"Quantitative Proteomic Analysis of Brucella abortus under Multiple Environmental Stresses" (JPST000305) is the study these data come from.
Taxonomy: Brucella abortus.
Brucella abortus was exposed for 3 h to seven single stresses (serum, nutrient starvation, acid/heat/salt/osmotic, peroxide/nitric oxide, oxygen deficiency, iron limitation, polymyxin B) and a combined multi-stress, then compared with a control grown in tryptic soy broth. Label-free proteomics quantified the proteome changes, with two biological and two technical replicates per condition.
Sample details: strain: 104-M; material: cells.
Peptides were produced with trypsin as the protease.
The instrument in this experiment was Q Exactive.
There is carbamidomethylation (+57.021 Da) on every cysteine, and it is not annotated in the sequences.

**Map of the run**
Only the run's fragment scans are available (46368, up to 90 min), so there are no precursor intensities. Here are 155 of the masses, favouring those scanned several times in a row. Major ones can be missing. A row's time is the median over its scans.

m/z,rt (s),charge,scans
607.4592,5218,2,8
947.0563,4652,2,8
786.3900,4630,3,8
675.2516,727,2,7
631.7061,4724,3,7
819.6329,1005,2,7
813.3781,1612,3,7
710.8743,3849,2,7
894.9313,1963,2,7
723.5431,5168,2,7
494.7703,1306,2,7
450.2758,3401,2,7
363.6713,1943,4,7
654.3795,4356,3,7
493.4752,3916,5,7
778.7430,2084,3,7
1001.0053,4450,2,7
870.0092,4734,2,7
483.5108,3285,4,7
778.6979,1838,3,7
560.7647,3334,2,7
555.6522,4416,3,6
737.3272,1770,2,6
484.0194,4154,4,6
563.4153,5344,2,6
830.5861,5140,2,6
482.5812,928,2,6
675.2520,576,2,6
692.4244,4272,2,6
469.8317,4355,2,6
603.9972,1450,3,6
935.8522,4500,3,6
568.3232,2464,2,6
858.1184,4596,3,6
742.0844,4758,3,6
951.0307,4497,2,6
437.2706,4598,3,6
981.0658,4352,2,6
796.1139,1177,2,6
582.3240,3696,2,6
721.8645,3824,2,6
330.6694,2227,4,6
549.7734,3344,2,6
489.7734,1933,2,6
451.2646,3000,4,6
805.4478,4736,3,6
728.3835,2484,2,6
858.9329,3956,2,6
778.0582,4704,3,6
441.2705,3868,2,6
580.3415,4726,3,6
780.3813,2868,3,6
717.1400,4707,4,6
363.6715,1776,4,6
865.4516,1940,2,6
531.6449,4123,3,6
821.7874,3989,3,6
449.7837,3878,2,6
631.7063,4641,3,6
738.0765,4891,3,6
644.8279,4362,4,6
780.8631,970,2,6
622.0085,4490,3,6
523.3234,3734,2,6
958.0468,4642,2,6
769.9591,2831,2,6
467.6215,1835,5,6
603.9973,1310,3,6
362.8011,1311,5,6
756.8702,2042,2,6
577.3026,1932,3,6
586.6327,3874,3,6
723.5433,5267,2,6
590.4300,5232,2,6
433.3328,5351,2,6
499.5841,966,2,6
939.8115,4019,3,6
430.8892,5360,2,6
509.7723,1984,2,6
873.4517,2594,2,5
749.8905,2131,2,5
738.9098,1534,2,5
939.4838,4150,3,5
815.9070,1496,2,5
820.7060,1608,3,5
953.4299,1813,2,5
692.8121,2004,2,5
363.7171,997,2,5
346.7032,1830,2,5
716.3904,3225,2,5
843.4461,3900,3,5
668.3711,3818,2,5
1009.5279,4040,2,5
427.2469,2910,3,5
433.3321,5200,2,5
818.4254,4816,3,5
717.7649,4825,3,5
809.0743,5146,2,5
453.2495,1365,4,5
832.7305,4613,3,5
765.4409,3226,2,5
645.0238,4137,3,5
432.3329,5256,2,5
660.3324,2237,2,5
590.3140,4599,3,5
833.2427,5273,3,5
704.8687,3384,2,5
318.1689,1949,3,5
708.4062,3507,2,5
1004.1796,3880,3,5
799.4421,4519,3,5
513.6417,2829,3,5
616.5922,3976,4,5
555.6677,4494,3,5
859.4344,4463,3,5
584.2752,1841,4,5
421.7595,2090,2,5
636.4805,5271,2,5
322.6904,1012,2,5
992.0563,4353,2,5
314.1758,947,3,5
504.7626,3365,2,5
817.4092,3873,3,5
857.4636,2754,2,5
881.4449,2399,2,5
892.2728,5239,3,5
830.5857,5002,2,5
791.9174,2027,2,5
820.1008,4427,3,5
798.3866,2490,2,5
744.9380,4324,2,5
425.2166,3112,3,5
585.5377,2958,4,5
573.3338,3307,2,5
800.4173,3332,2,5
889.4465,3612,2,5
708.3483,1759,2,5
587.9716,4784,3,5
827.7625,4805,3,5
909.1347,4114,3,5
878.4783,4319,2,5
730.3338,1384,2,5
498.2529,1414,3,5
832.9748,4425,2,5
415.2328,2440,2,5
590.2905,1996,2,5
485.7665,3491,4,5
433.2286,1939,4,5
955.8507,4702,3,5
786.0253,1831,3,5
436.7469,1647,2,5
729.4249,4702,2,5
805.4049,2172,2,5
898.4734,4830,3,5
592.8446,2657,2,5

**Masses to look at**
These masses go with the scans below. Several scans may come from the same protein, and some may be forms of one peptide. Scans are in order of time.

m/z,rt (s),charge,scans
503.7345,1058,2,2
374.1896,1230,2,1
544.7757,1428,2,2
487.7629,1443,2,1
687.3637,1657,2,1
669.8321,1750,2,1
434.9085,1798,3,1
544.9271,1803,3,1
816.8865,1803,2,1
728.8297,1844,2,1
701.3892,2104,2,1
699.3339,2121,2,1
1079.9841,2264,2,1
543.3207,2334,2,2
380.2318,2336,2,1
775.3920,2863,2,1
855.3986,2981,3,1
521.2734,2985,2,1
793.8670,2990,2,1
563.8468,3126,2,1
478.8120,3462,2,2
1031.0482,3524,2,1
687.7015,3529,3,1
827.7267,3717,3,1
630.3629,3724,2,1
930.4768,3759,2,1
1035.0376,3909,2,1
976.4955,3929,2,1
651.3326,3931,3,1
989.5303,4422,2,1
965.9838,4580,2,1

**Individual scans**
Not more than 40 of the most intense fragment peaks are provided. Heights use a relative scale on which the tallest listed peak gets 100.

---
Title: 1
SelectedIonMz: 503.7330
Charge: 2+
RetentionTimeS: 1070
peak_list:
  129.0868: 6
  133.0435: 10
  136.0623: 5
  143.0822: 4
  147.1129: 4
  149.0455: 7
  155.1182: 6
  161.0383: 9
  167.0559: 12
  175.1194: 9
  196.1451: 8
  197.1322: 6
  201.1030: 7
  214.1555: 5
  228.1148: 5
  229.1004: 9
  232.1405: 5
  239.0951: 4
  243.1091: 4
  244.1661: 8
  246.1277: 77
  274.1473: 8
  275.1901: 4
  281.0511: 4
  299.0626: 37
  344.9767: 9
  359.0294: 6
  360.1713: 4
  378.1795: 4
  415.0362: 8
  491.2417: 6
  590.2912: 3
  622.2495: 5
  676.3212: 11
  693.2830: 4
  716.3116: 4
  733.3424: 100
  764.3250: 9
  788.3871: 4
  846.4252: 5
Marked peaks: 733.3424: y7, 246.1277: y4^2+, 676.3212: y6, 133.0435: a1, 175.1194: y1, 491.2417: y4, 846.4252: y8, 232.1405: y2, 716.3116: y7-NH3, 243.1091: internal-GGQ
Match: CIGGQMQGR
Estimated probability: 99%
Protein: Fructose-1,6-bisphosphatase (glpX, Q57CM3)

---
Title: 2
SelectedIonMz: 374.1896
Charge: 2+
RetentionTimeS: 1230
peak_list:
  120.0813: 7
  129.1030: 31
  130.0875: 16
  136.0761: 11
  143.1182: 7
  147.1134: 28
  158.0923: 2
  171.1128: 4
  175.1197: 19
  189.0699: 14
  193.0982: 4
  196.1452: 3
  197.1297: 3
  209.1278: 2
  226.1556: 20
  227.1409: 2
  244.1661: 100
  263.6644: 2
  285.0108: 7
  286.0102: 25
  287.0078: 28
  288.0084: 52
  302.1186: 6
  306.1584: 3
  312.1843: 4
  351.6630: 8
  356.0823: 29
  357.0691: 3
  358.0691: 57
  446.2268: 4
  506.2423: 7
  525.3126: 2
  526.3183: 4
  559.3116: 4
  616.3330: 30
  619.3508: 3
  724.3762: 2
Marked peaks: 244.1661: y2, 129.1030: y1-H2O, 616.3330: y6, 147.1134: y1, 226.1556: y2-H2O, 130.0875: y1-NH3, 189.0699: b2, 559.3116: y5, 446.2268: y4, 227.1409: y2-NH3
Match: MGISDPK
Estimated probability: 99%
Protein: Fructose-1,6-bisphosphatase (glpX, Q57CM3)

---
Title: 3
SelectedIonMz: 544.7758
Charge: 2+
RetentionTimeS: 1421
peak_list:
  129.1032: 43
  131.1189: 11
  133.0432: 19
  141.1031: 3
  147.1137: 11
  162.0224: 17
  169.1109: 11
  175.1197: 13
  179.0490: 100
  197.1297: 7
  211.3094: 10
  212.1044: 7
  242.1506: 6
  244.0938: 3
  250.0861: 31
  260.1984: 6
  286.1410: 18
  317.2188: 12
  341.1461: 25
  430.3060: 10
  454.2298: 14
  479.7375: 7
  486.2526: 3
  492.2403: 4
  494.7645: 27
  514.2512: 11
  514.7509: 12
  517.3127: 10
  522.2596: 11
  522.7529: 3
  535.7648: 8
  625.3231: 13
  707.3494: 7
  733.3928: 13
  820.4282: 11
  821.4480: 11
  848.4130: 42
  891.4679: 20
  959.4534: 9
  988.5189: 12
Marked peaks: 179.0490: y1, 129.1032: a2, 250.0861: y2, 341.1461: internal-PNE, 133.0432: imm(C(cam)), 454.2298: internal-PNEI, 625.3231: b6, 821.4480: b8-H2O, 535.7648: p-H2O^2+
Match: GVKPNEITAC
Estimated probability: 70%
Protein: Fructose-1,6-bisphosphatase (glpX, Q57CM3), if the peptide is right

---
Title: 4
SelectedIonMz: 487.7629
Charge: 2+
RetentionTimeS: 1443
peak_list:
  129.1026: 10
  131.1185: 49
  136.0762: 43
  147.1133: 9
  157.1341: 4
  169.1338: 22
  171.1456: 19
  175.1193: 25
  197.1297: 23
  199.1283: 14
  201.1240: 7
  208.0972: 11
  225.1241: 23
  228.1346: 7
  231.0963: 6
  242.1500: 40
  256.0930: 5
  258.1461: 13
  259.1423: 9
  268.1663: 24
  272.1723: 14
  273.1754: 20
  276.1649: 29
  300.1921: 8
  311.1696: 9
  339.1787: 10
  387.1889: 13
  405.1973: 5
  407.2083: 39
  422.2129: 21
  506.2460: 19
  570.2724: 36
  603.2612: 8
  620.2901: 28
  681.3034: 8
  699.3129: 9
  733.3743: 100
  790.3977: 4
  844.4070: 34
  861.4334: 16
Marked peaks: 733.3743: y6, 242.1500: b2, 844.4070: y7-NH3, 620.2901: y5, 225.1241: b2-NH3, 422.2129: y7-H2O^2+, 506.2460: y4, 861.4334: y7, 387.1889: y3-H2O, 258.1461: y2-H2O, 129.1026: y1-H2O, 147.1133: y1, 603.2612: y5-NH3, 228.1346: internal-LN, 231.0963: internal-TE, 405.1973: y3
Match: LQLNTEEK
Estimated probability: 99%
Protein: Fructose-1,6-bisphosphatase (glpX, Q57CM3)

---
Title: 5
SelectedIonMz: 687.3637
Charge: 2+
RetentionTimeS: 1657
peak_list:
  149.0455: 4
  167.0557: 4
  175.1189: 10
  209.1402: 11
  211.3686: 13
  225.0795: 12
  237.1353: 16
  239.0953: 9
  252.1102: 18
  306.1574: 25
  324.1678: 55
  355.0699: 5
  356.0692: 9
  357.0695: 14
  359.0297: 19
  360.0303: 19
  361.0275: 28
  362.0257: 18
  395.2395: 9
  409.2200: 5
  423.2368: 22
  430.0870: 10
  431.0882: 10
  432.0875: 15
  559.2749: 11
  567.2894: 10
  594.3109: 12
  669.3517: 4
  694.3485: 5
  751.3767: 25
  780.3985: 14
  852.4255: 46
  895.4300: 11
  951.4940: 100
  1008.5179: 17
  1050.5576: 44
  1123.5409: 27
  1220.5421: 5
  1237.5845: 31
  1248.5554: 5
Marked peaks: 951.4940: y9, 324.1678: b3, 852.4255: y8, 1050.5576: y10, 306.1574: b3-H2O, 751.3767: y7, 423.2368: b4, 237.1353: internal-HV, 594.3109: y11^2+, 209.1402: internal-HV-CO, 175.1189: y1, 395.2395: a4, 409.2200: y3, 694.3485: y6
Match: VSHVVTGGVEAYR
Estimated probability: 99%
Protein: Heme transporter BhuA (BruAb1_1345, Q57CF7)
Another precursor seems to contribute: HNDLDNVGYTAR (2+), giving 252.1102: b2, 567.2894: y5, 780.3985: y7, 895.4300: y8, 1008.5179: y9, 1123.5409: y10, 1237.5845: y11

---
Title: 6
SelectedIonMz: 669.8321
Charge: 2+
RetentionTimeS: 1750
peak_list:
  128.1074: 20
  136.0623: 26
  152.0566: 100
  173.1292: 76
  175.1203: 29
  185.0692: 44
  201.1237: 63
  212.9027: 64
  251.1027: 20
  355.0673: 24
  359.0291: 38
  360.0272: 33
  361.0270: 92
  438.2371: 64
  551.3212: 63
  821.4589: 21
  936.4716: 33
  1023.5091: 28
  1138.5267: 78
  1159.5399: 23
Marked peaks: 1138.5267: y10, 173.1292: a2, 438.2371: y3, 551.3212: y4, 201.1237: b2, 936.4716: y8, 1023.5091: y9, 821.4589: y7
Match: VTDSDGNVLYQK
Estimated probability: 99%
Protein: Penicillin-binding protein, 1A family (BruAb1_0114, Q57FQ4)

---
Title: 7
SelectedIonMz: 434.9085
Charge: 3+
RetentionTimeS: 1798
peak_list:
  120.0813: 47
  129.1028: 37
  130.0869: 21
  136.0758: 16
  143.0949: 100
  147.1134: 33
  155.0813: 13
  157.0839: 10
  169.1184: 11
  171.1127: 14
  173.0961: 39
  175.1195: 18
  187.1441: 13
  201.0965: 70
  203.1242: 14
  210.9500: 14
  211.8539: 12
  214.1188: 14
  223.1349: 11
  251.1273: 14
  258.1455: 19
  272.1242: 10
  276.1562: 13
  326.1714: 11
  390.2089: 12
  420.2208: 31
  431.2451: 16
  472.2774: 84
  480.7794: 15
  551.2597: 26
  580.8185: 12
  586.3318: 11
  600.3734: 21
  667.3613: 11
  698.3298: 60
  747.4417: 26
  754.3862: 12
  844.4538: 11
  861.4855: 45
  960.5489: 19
Marked peaks: 472.2774: y4, 120.0813: imm(F), 861.4855: y7, 129.1028: y1-H2O, 147.1134: y1, 747.4417: y6, 130.0869: y1-NH3, 600.3734: y5, 258.1455: y2-H2O, 960.5489: y8, 431.2451: y7^2+, 480.7794: y8^2+, 214.1188: b3, 276.1562: y2, 580.8185: y10^2+, 844.4538: y7-NH3, 326.1714: internal-PVE, 272.1242: internal-AAE
Match: AAAEVNFKPVEK
Estimated probability: 99%
Protein: Heme transporter BhuA (BruAb1_1345, Q57CF7)

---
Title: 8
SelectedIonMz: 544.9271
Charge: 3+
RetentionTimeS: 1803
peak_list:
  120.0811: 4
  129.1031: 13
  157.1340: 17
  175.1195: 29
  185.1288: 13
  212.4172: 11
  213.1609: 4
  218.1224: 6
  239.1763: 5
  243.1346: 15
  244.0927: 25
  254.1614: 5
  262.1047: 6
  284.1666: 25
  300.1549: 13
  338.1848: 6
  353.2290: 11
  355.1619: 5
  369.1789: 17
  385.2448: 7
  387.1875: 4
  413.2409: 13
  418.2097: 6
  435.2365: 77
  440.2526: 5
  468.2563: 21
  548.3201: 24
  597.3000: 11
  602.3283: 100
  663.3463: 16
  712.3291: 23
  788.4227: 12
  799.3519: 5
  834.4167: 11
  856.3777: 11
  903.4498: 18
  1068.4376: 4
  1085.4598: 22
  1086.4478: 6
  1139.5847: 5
Marked peaks: 435.2365: y3, 175.1195: y1, 548.3201: y4, 712.3291: b6, 1085.4598: b10, 468.2563: b4, 663.3463: y5, 856.3777: b8, 597.3000: b5, 834.4167: y7, 353.2290: b3, 418.2097: y3-NH3, 218.1224: y3^2+, 338.1848: y2, 799.3519: b7, 254.1614: b2, 1068.4376: b10-NH3
Match: RPVDEDSGNDLPYR
Estimated probability: 99%
Protein: Heme transporter BhuA (BruAb1_1345, Q57CF7)

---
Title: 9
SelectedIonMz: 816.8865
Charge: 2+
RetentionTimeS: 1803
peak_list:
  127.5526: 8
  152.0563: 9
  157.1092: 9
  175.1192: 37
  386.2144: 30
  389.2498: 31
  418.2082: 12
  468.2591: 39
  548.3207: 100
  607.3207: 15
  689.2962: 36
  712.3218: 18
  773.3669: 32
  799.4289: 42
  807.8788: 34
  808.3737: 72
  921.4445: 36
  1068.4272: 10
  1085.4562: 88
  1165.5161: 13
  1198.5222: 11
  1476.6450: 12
The same neutral mass as scan 8, at another charge and at about the same time. Recurring here: scan 8's b4, b6, b10, y1 and y4.
Marked peaks: 548.3207: y4, 1085.4562: b10, 808.3737: p-NH3^2+, 468.2591: b4, 175.1192: y1, 921.4445: y8, 807.8788: p-H2O^2+, 712.3218: b6, 1165.5161: y10, 1476.6450: y13, 418.2082: y3-NH3, 1198.5222: b11, 1068.4272: b10-NH3, 157.1092: y1-H2O
Match: RPVDEDSGNDLPYR
Estimated probability: 90%
Protein: Heme transporter BhuA (BruAb1_1345, Q57CF7)

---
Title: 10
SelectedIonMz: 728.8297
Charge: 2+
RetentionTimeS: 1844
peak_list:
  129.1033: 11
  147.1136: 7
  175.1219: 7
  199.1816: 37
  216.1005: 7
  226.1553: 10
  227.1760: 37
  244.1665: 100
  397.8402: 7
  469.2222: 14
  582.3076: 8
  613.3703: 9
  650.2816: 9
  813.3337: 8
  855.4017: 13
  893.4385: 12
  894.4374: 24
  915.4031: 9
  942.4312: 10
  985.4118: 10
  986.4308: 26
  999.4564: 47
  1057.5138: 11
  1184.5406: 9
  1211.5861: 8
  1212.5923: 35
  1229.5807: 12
Marked peaks: 999.4564: y9, 469.2222: y3, 855.4017: y7, 942.4312: y8, 1184.5406: y11, 582.3076: y4, 175.1219: y1, 216.1005: b2
Match: TNGGQGSSADIYMR
Estimated probability: 99%
Protein: Heme transporter BhuA (BruAb1_1345, Q57CF7)

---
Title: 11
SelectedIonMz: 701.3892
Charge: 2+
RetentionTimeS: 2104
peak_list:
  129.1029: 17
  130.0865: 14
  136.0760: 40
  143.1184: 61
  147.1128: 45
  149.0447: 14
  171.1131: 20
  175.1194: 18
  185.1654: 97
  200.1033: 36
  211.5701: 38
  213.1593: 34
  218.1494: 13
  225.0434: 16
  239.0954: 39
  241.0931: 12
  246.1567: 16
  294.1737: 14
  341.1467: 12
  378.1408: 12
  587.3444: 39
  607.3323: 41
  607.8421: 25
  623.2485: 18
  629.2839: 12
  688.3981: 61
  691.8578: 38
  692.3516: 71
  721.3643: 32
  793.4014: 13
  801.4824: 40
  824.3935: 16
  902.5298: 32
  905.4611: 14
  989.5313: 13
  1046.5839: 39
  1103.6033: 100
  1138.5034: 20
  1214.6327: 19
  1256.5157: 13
Marked peaks: 1103.6033: y11, 688.3981: y6, 143.1184: a2, 147.1128: y1, 607.3323: y12-H2O^2+, 801.4824: y7, 1046.5839: y10, 902.5298: y8, 171.1131: b2, 1214.6327: y12-NH3, 129.1029: y1-H2O, 130.0865: y1-NH3, 218.1494: y2
Match: AVQGGSTLTQQLAK
Estimated probability: 99%
Protein: Penicillin-binding protein, 1A family (BruAb1_0114, Q57FQ4)

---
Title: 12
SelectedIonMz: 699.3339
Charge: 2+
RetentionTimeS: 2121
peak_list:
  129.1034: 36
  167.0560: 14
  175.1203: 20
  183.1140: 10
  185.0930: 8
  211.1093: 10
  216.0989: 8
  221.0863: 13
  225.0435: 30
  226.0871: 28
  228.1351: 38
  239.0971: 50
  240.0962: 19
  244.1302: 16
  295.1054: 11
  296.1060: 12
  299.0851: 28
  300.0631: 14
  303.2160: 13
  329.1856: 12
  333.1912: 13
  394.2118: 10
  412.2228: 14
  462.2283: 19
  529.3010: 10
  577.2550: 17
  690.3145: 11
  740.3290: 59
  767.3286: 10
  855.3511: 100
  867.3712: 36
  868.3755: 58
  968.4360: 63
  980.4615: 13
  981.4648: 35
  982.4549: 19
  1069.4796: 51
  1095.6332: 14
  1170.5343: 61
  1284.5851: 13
Marked peaks: 855.3511: y7, 968.4360: y8, 1170.5343: y10, 740.3290: y6, 1069.4796: y9, 228.1351: b2, 175.1203: y1, 462.2283: y4, 577.2550: y5, 412.2228: b4-H2O, 333.1912: y3, 1284.5851: y11, 329.1856: b3, 690.3145: p-H2O^2+, 211.1093: b2-NH3, 216.0989: internal-NT
Match: INTTIDYDETGR
Estimated probability: 99%
Protein: Heme transporter BhuA (BruAb1_1345, Q57CF7)

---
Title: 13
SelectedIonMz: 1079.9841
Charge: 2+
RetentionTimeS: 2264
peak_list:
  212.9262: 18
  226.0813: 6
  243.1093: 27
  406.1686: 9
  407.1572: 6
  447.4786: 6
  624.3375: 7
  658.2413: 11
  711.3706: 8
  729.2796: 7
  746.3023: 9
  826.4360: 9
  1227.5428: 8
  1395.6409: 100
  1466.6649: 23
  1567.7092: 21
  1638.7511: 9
Marked peaks: 1395.6409: y14, 243.1093: b2, 1466.6649: y15, 1567.7092: y16, 746.3023: b7-H2O, 406.1686: b3, 1638.7511: y17, 1227.5428: y12, 711.3706: y7, 624.3375: y6, 226.0813: b2-NH3, 407.1572: internal-QYD
Match: NQYDATAPASNEADSTAFTGK
Estimated probability: 90%
Protein: Heme transporter BhuA (BruAb1_1345, Q57CF7)

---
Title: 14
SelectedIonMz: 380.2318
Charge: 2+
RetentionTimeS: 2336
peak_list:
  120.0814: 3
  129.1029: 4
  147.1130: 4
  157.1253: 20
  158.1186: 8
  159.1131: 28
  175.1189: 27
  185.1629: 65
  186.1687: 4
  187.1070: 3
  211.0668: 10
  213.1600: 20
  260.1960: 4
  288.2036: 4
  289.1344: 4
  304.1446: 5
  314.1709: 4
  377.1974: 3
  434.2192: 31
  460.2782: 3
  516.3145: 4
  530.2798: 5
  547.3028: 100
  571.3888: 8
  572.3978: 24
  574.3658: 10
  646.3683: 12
Marked peaks: 547.3028: y5, 185.1629: a2, 434.2192: y4, 175.1189: y1, 213.1600: b2, 646.3683: y6, 530.2798: y5-NH3, 289.1344: y2-NH3, 377.1974: y3
Match: LVLGAMR
Estimated probability: 99%
Protein: Penicillin-binding protein, 1A family (BruAb1_0114, Q57FQ4)

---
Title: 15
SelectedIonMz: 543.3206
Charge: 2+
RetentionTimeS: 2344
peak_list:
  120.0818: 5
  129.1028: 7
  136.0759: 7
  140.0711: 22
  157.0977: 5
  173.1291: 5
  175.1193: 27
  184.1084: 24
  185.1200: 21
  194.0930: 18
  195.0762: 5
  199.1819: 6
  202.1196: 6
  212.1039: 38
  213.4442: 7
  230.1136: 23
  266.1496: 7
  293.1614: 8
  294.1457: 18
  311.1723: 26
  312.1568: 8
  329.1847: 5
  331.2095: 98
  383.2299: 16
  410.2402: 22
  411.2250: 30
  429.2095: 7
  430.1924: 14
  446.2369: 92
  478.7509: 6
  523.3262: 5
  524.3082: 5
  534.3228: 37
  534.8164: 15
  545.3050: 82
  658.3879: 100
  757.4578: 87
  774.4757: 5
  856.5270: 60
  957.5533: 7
Marked peaks: 658.3879: y6, 331.2095: y3, 446.2369: y4, 757.4578: y7, 545.3050: y5, 856.5270: y8, 212.1039: b2-H2O, 411.2250: b4-NH3, 175.1193: y1, 311.1723: b3-H2O, 230.1136: b2, 410.2402: b4-H2O, 312.1568: b3-NH3, 429.2095: y4-NH3, 129.1028: internal-GV-CO, 202.1196: a2, 524.3082: b5-NH3, 329.1847: b3, 157.0977: internal-GV, 523.3262: b5-H2O
Match: QTVVLVN[+0.9840]GVR
Estimated probability: 99%
Protein: Heme transporter BhuA (BruAb1_1345, Q57CF7)

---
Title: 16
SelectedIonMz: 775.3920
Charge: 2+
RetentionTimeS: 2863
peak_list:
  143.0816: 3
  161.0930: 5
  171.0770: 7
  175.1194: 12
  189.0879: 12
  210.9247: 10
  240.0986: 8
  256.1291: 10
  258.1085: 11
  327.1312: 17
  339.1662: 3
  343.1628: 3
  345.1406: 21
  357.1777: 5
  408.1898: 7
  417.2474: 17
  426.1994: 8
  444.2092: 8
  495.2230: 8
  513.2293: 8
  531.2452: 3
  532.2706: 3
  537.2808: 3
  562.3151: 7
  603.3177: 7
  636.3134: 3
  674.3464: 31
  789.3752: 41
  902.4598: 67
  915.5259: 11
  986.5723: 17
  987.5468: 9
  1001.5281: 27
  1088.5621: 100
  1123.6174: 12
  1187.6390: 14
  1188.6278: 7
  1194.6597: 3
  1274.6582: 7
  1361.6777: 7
Marked peaks: 1088.5621: y10, 902.4598: y8, 789.3752: y7, 674.3464: y6, 1001.5281: y9, 345.1406: b4-H2O, 417.2474: y3, 1187.6390: y11, 189.0879: b2, 175.1194: y1, 258.1085: b3-H2O, 444.2092: b5-H2O, 1274.6582: y12, 1361.6777: y13, 603.3177: y5, 171.0770: b2-H2O, 161.0930: a2, 532.2706: y4, 531.2452: b6-H2O, 143.0816: internal-AA
Match: STSSVSVIDAADIER
Estimated probability: 99%
Protein: Heme transporter BhuA (BruAb1_1345, Q57CF7)
Another precursor seems to contribute: GVEAAHAALQIVSER (2+), giving 357.1777: b4, 636.3134: b7, 915.5259: y8, 1123.6174: y10, 1194.6597: y11

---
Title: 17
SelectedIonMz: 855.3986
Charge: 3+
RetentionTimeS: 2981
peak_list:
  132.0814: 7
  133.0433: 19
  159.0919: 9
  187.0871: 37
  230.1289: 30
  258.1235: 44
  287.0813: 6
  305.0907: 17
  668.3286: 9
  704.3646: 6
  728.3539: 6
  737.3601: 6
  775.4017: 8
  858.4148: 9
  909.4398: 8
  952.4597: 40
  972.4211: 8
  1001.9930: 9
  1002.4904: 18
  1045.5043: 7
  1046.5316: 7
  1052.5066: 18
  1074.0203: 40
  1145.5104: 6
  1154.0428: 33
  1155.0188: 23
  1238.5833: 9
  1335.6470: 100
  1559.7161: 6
Marked peaks: 1335.6470: y13, 258.1235: b2, 1074.0203: y22^2+, 952.4597: y19^2+, 1154.0428: y23^2+, 230.1289: a2, 133.0433: imm(C(cam)), 1002.4904: y20^2+ M+1, 1052.5066: y11, 305.0907: internal-CGS, 1238.5833: y12, 159.0919: imm(W), 1001.9930: y20^2+, 858.4148: y17^2+, 668.3286: y13^2+, 775.4017: y8, 1045.5043: y21^2+, 1559.7161: y15, 1145.5104: y23-NH3^2+, 728.3539: y14-NH3^2+, 287.0813: internal-CGS-H2O, 704.3646: y7
Match: AWCGSVSTGVSHPWGGYASGSLQGR
Estimated probability: 99%
Protein: Heme transporter BhuA (BruAb1_1345, Q57CF7)

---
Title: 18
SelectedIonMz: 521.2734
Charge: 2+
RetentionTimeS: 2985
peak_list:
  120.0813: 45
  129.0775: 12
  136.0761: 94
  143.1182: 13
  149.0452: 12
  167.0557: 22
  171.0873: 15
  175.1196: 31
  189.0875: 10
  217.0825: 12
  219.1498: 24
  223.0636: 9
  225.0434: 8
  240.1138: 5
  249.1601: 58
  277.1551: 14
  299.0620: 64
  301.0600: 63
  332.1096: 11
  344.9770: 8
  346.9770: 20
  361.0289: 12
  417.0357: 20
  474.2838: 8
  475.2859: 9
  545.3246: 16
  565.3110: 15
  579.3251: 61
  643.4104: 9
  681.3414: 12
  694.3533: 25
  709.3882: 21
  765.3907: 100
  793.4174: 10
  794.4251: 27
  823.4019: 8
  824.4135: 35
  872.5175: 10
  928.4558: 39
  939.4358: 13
Marked peaks: 765.3907: y7, 136.0761: imm(Y), 579.3251: y5, 249.1601: a2, 120.0813: imm(F), 928.4558: y8, 175.1196: y1, 694.3533: y6, 277.1551: b2
Match: IYADGLFSR
Estimated probability: 99%
Protein: Heme transporter BhuA (BruAb1_1345, Q57CF7)

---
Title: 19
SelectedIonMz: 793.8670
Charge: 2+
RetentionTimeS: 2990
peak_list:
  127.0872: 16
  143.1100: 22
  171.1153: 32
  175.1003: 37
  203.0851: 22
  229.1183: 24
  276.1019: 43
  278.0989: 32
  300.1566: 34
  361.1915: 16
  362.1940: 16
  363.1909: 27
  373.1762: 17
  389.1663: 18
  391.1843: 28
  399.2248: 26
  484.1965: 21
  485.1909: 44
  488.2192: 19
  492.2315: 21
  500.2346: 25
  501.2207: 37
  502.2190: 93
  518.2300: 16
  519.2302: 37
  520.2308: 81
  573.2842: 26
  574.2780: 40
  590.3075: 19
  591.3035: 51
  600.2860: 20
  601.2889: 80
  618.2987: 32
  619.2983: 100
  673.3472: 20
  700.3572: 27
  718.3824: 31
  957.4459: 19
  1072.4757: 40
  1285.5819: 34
Marked peaks: 1072.4757: y9, 1285.5819: y12, 203.0851: b2, 957.4459: y8
Match: AMVGGVDYAASQFDR
Estimated probability: 75%
Protein: Penicillin-binding protein, 1A family (BruAb1_0114, Q57FQ4), if the peptide is right

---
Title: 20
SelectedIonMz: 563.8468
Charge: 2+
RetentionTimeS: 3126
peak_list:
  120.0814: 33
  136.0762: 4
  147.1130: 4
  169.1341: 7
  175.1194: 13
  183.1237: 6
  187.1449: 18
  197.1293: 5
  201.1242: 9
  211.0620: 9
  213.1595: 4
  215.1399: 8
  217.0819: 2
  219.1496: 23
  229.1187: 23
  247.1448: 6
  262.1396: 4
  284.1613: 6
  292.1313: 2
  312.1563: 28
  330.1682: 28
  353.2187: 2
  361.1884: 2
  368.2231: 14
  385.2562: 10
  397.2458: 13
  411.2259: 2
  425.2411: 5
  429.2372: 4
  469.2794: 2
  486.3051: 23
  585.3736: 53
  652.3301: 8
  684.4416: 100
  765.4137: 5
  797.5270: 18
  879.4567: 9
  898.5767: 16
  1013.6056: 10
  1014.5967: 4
Marked peaks: 684.4416: y6, 585.3736: y5, 312.1563: b3-H2O, 330.1682: b3, 229.1187: b2, 486.3051: y4, 797.5270: y7, 187.1449: internal-TI-CO, 898.5767: y8, 397.2458: internal-VVTP, 175.1194: y1, 385.2562: y3, 1013.6056: y9, 201.1242: a2, 215.1399: internal-TI, 425.2411: b4-H2O, 197.1293: internal-TI-H2O, 429.2372: internal-DTIV, 213.1595: internal-IV, 469.2794: y4-NH3, 217.0819: internal-DT
Match: LDTIVVTPLR
Estimated probability: 99%
Protein: Heme transporter BhuA (BruAb1_1345, Q57CF7)

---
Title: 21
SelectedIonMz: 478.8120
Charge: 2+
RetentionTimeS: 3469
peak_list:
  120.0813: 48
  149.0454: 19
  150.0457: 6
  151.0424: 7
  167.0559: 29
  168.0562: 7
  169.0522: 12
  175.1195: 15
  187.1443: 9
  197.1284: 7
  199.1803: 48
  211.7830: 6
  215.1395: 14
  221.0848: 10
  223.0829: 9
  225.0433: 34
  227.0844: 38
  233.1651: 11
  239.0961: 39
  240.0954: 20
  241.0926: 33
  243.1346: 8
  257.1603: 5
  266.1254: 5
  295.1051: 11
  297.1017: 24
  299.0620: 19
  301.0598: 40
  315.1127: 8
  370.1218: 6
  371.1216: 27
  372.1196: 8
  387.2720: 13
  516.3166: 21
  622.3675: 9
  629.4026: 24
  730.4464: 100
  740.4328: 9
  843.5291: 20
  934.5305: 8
Marked peaks: 730.4464: y6, 199.1803: a2, 629.4026: y5, 516.3166: y4, 843.5291: y7, 175.1195: y1, 387.2720: y3, 257.1603: y2-NH3
Match: ILTLELVR
Estimated probability: 99%
Protein: Fructose-1,6-bisphosphatase (glpX, Q57CM3)

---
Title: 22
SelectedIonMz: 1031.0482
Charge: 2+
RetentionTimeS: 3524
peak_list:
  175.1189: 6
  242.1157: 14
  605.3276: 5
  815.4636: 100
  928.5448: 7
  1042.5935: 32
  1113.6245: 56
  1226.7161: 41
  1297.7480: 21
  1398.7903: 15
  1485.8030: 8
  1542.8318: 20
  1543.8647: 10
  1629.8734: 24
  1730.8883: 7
Marked peaks: 815.4636: y7, 1113.6245: y10, 1226.7161: y11, 1042.5935: y9, 1629.8734: y16, 1297.7480: y12, 1542.8318: y15, 1398.7903: y13, 242.1157: b3-H2O, 1485.8030: y14, 928.5448: y8, 175.1189: y1, 605.3276: y5
Match: TASATSGSTALANIPLTSIER
Estimated probability: 99%
Protein: Heme transporter BhuA (BruAb1_1345, Q57CF7)

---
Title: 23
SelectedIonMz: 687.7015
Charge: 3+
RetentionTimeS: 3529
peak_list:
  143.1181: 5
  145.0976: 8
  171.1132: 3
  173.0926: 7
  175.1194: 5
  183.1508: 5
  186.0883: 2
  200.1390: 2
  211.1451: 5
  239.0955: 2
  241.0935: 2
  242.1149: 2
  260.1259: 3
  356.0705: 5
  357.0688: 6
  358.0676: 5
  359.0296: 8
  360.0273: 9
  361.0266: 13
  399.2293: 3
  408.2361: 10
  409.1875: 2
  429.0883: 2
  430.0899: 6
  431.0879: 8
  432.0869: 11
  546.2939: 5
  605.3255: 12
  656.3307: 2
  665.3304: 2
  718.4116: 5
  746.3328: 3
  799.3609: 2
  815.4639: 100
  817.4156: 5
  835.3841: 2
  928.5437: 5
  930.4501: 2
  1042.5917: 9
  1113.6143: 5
Same neutral mass as scan 22, in a different charge state and at about the same time. Shared peaks include that scan's y1, y5, y7, y8 and y9.
Marked peaks: 815.4639: y7, 605.3255: y5, 408.2361: y7^2+, 1042.5917: y9, 145.0976: a2, 173.0926: b2, 183.1508: internal-IP-CO, 718.4116: y6, 928.5437: y8, 175.1194: y1, 211.1451: internal-IP, 746.3328: b9-H2O, 260.1259: b3, 930.4501: b11-H2O, 242.1149: b3-H2O, 835.3841: b10, 186.0883: internal-AN
Match: TASATSGSTALANIPLTSIER
Estimated probability: 99%
Protein: Heme transporter BhuA (BruAb1_1345, Q57CF7)

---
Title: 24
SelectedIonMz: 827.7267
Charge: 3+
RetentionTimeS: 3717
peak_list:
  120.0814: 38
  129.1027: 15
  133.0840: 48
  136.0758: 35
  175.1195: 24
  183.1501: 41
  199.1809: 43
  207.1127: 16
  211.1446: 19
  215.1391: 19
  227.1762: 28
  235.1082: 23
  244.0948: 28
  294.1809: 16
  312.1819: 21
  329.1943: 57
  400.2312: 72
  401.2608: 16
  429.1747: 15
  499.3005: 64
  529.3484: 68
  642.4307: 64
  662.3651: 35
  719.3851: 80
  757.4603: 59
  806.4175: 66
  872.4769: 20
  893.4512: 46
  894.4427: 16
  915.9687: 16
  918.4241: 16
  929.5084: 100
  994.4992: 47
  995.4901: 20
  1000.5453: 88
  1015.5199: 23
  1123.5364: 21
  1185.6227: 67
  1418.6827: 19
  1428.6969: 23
Marked peaks: 719.3851: y7, 400.2312: y4, 806.4175: y8, 499.3005: y5, 329.1943: y3, 994.4992: y10, 893.4512: y9, 120.0814: imm(F), 662.3651: y6, 136.0758: imm(Y), 244.0948: internal-EN, 175.1195: y1, 235.1082: b2, 1123.5364: y11, 207.1127: a2
Match: FSVENIFDKDYETSSGYVAPGR
Estimated probability: 99%
Protein: Heme transporter BhuA (BruAb1_1345, Q57CF7)

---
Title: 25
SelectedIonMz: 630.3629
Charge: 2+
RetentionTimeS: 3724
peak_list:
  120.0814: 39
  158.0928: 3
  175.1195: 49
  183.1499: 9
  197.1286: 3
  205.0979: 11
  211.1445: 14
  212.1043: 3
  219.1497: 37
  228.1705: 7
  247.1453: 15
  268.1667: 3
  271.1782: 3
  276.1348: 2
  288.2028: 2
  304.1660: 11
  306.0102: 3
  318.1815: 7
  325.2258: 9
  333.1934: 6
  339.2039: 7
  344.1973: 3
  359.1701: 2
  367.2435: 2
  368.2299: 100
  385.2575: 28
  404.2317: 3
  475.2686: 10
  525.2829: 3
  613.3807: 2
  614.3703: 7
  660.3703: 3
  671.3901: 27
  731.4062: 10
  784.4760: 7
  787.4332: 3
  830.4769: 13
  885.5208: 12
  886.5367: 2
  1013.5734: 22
Marked peaks: 120.0814: imm(F), 219.1497: a2, 671.3901: y6, 1013.5734: y10, 247.1453: b2, 885.5208: y8, 304.1660: b3, 475.2686: y4, 339.2039: internal-PVAA, 784.4760: y7, 333.1934: y2, 268.1667: internal-PVA, 404.2317: y3, 525.2829: internal-PVAAW, 276.1348: internal-FGA
Match: VFGATLPVAAWK
Estimated probability: 99%
Protein: Penicillin-binding protein, 1A family (BruAb1_0114, Q57FQ4)
Another precursor seems to contribute: GFLLVASSPLTR (2+), giving 175.1195: y1, 205.0979: b2, 318.1815: b3, 660.3703: y6, 731.4062: y7, 830.4769: y8

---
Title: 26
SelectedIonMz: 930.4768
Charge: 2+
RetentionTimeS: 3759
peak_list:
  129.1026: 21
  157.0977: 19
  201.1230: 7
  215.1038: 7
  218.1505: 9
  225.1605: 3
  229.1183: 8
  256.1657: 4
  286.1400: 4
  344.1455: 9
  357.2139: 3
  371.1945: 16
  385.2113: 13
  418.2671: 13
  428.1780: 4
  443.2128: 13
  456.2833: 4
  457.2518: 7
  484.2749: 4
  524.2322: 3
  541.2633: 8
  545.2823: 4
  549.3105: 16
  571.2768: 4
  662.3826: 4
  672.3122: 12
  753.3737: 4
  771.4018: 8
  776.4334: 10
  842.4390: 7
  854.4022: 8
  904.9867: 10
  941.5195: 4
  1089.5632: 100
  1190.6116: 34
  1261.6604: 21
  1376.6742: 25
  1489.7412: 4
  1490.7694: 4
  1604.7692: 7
Marked peaks: 1089.5632: y10, 1190.6116: y11, 1376.6742: y13, 1261.6604: y12, 129.1026: a2, 157.0977: b2, 371.1945: b4, 549.3105: y5, 418.2671: y4, 443.2128: internal-VDLD, 776.4334: y7, 218.1505: y2, 344.1455: internal-DLD, 771.4018: b8, 229.1183: internal-DL, 541.2633: internal-PTDNI, 215.1038: internal-VD, 201.1230: y2-NH3, 1604.7692: y15, 753.3737: b8-H2O, 456.2833: a5, 484.2749: b5, 545.2823: y10^2+, 428.1780: internal-PTDN, 1489.7412: y14, 256.1657: b3, 662.3826: y6
Match: GVVDLDATPTDNIMSIAK
Estimated probability: 99%
Protein: Fructose-1,6-bisphosphatase (glpX, Q57CM3)

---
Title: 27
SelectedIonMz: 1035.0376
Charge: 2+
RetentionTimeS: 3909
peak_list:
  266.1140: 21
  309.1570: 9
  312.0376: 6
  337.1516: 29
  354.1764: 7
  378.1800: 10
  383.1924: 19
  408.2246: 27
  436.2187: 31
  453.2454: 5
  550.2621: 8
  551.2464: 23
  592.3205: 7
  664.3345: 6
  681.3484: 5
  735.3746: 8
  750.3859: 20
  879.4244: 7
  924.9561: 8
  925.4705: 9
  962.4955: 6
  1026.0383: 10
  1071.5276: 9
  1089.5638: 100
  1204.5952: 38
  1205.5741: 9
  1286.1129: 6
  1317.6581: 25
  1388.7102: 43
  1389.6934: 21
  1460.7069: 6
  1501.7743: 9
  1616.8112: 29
Marked peaks: 1089.5638: y10, 1388.7102: y13, 1204.5952: y11, 436.2187: b5-NH3, 1616.8112: y15, 337.1516: b4-NH3, 1317.6581: y12, 551.2464: b6-NH3, 266.1140: b3-NH3, 750.3859: y7, 383.1924: internal-PAVD, 1026.0383: p-H2O^2+, 378.1800: y3, 1501.7743: y14, 550.2621: b6-H2O, 735.3746: b8-NH3, 879.4244: y8, 354.1764: b4, 592.3205: y5, 962.4955: b10-H2O, 1460.7069: b15-NH3, 664.3345: b7-NH3, 453.2454: b5, 681.3484: b7
Match: QGPAVDIALDPLEGTTICAK
Estimated probability: 99%
Protein: Fructose-1,6-bisphosphatase (glpX, Q57CM3)

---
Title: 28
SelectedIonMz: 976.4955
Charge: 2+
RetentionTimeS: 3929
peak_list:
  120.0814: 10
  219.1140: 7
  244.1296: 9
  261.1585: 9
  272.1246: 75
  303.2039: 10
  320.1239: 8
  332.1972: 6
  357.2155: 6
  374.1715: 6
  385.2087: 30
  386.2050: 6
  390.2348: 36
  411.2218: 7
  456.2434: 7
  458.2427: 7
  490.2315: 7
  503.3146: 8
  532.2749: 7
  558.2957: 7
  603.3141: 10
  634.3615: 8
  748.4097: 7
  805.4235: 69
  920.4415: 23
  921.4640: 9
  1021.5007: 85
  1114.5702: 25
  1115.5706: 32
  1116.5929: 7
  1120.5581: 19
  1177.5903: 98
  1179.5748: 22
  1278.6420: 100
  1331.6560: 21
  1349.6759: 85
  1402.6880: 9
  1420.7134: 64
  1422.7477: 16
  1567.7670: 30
Marked peaks: 1278.6420: y13, 1177.5903: y12, 1021.5007: y10, 1349.6759: y14, 272.1246: b3, 805.4235: y8, 1420.7134: y15, 390.2348: y4, 1567.7670: y16, 385.2087: b4, 920.4415: y9, 1331.6560: y14-H2O, 1120.5581: y11, 120.0814: imm(F), 603.3141: b6, 303.2039: y3, 244.1296: a3, 1402.6880: y15-H2O, 261.1585: internal-LF, 503.3146: y5, 634.3615: y6, 748.4097: y7, 532.2749: b5, 219.1140: internal-FA, 357.2155: a4, 332.1972: internal-LFA
Match: GDVLFAATGVTDGNMLSGVK
Estimated probability: 99%
Protein: Fructose-1,6-bisphosphatase (glpX, Q57CM3)

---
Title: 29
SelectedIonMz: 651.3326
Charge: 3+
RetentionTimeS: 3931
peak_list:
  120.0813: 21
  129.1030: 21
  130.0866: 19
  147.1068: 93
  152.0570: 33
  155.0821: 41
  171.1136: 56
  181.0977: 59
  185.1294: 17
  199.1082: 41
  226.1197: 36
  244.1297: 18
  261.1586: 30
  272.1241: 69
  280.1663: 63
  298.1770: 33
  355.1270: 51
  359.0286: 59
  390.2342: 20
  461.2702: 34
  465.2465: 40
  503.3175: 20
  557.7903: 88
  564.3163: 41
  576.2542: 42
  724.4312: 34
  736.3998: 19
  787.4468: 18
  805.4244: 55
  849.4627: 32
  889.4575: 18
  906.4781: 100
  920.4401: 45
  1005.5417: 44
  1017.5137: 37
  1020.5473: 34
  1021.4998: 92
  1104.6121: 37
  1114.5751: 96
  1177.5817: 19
The same neutral mass as scan 28, at another charge and at about the same time. Shared peaks include that scan's b3, y4, y5, y8, y9, y10 and y12.
Marked peaks: 1021.4998: y10, 272.1241: b3, 805.4244: y8, 920.4401: y9, 120.0813: imm(F), 129.1030: y1-H2O, 503.3175: y5, 390.2342: y4, 130.0866: y1-NH3, 1177.5817: y12, 244.1297: a3
Match: GDVLFAATGVTDGNMLSGVK
Estimated probability: 90%
Protein: Fructose-1,6-bisphosphatase (glpX, Q57CM3)
Another precursor seems to contribute: VQQLLAAIPGAEEAVSQVK (3+), giving 461.2702: y4, 724.4312: b7, 889.4575: y8, 1017.5137: y10, 1114.5751: y11

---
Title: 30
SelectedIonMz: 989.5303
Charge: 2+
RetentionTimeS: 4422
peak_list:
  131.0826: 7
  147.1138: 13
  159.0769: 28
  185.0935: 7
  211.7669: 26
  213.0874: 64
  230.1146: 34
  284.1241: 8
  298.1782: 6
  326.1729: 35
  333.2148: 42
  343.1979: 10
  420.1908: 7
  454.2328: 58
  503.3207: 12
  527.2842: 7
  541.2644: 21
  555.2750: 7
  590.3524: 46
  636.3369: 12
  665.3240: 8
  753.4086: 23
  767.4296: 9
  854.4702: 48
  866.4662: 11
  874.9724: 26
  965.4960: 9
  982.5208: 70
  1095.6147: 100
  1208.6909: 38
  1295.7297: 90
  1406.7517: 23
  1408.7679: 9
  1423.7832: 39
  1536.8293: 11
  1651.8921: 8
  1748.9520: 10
Marked peaks: 1095.6147: y10, 1295.7297: y12, 982.5208: y9, 213.0874: internal-PD, 454.2328: internal-PDLQ, 854.4702: y8, 590.3524: y6, 333.2148: y3, 1423.7832: y13, 1208.6909: y11, 326.1729: internal-PDL, 230.1146: b3, 159.0769: b2, 874.9724: y16^2+, 1406.7517: y13-NH3, 753.4086: y7, 541.2644: internal-PDLQS, 147.1138: y1, 503.3207: y5, 866.4662: y16-NH3^2+, 1748.9520: y16, 343.1979: internal-LQT, 965.4960: y9-NH3, 665.3240: b7-H2O, 284.1241: internal-APD, 1651.8921: y15, 527.2842: a6, 185.0935: internal-PD-CO, 555.2750: b6, 131.0826: a2
Match: SAAPDLQSLLQTYSGISVK
Estimated probability: 99%
Protein: Heme transporter BhuA (BruAb1_1345, Q57CF7)

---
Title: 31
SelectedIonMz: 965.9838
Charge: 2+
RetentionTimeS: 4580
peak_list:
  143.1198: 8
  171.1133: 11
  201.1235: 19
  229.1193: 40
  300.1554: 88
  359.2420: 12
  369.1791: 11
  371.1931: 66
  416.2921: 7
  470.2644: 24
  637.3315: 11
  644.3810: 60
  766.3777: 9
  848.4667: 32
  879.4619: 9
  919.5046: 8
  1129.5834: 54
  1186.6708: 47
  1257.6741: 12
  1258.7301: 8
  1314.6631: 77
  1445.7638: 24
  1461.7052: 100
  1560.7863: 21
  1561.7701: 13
Marked peaks: 1461.7052: y12, 300.1554: b3, 371.1931: b4, 229.1193: b2, 470.2644: b5, 1560.7863: y13, 201.1235: a2, 359.2420: y3, 637.3315: y5, 766.3777: y6, 879.4619: y7
Match: DLAAVFGQYSLEYDALR
Estimated probability: 99%
Protein: Heme transporter BhuA (BruAb1_1345, Q57CF7)
Another precursor seems to contribute: GIESVMGAGPLAGFPMLGVK (2+), giving 171.1133: b2, 416.2921: y4, 644.3810: y6, 1186.6708: y12, 1445.7638: y15

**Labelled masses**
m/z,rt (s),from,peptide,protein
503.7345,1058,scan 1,CIGGQMQGR,glpX
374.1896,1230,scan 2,MGISDPK,glpX
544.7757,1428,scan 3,GVKPNEITAC (uncertain),"glpX, if the peptide is right"
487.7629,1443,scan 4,LQLNTEEK,glpX
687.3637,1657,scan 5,VSHVVTGGVEAYR,Heme transporter BhuA (Q57CF7)
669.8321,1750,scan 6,VTDSDGNVLYQK,"Penicillin-binding protein, 1A family (Q57FQ4)"
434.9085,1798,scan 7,AAAEVNFKPVEK,Heme transporter BhuA (Q57CF7)
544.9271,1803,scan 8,RPVDEDSGNDLPYR,Heme transporter BhuA (Q57CF7)
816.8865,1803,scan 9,RPVDEDSGNDLPYR,Heme transporter BhuA (Q57CF7)
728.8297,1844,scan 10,TNGGQGSSADIYMR,Heme transporter BhuA (Q57CF7)
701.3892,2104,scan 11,AVQGGSTLTQQLAK,"Penicillin-binding protein, 1A family (Q57FQ4)"
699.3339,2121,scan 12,INTTIDYDETGR,Heme transporter BhuA (Q57CF7)
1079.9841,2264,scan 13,NQYDATAPASNEADSTAFTGK,Heme transporter BhuA (Q57CF7)
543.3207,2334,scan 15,QTVVLVN[+0.9840]GVR,Heme transporter BhuA (Q57CF7)
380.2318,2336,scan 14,LVLGAMR,"Penicillin-binding protein, 1A family (Q57FQ4)"
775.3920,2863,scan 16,STSSVSVIDAADIER,Heme transporter BhuA (Q57CF7)
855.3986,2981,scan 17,AWCGSVSTGVSHPWGGYASGSLQGR,Heme transporter BhuA (Q57CF7)
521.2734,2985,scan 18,IYADGLFSR,Heme transporter BhuA (Q57CF7)
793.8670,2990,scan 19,AMVGGVDYAASQFDR (uncertain),"Penicillin-binding protein, 1A family (Q57FQ4), if the peptide is right"
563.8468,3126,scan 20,LDTIVVTPLR,Heme transporter BhuA (Q57CF7)
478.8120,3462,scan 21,ILTLELVR,glpX
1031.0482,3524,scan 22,TASATSGSTALANIPLTSIER,Heme transporter BhuA (Q57CF7)
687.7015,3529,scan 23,TASATSGSTALANIPLTSIER,Heme transporter BhuA (Q57CF7)
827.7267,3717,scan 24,FSVENIFDKDYETSSGYVAPGR,Heme transporter BhuA (Q57CF7)
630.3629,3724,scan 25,VFGATLPVAAWK,"Penicillin-binding protein, 1A family (Q57FQ4)"
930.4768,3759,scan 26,GVVDLDATPTDNIMSIAK,glpX
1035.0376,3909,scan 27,QGPAVDIALDPLEGTTICAK,glpX
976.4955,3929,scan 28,GDVLFAATGVTDGNMLSGVK,glpX
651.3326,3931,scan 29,GDVLFAATGVTDGNMLSGVK,glpX
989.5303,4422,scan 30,SAAPDLQSLLQTYSGISVK,Heme transporter BhuA (Q57CF7)
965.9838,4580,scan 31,DLAAVFGQYSLEYDALR,Heme transporter BhuA (Q57CF7)

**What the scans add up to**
- Scans 1, 2, 4, 21, 26, 27, 28 and 29: 7 peptides of Fructose-1,6-bisphosphatase (glpX, Q57CM3). These scans cover residues 15-22, 87-106, 143-160, 236-252, 259-265 and 276-295 of its 328 residues. Scan 3 may belong here too.
- Scans 5, 7, 8, 9, 10, 12, 13, 15, 16, 17, 18, 20, 22, 23, 24, 30 and 31: 15 peptides of Heme transporter BhuA (BruAb1_1345, Q57CF7). These scans cover residues 35-44, 52-99, 105-135, 170-194, 248-256, 259-279, 336-348, 351-379, 515-528, 533-544 and 589-610 of its 620 residues.
- Scans 6, 11, 14 and 25: 4 peptides of Penicillin-binding protein, 1A family (BruAb1_0114, Q57FQ4). These scans cover residues 177-190, 287-293, 538-549 and 627-638 of its 763 residues. Scan 19 may belong here too.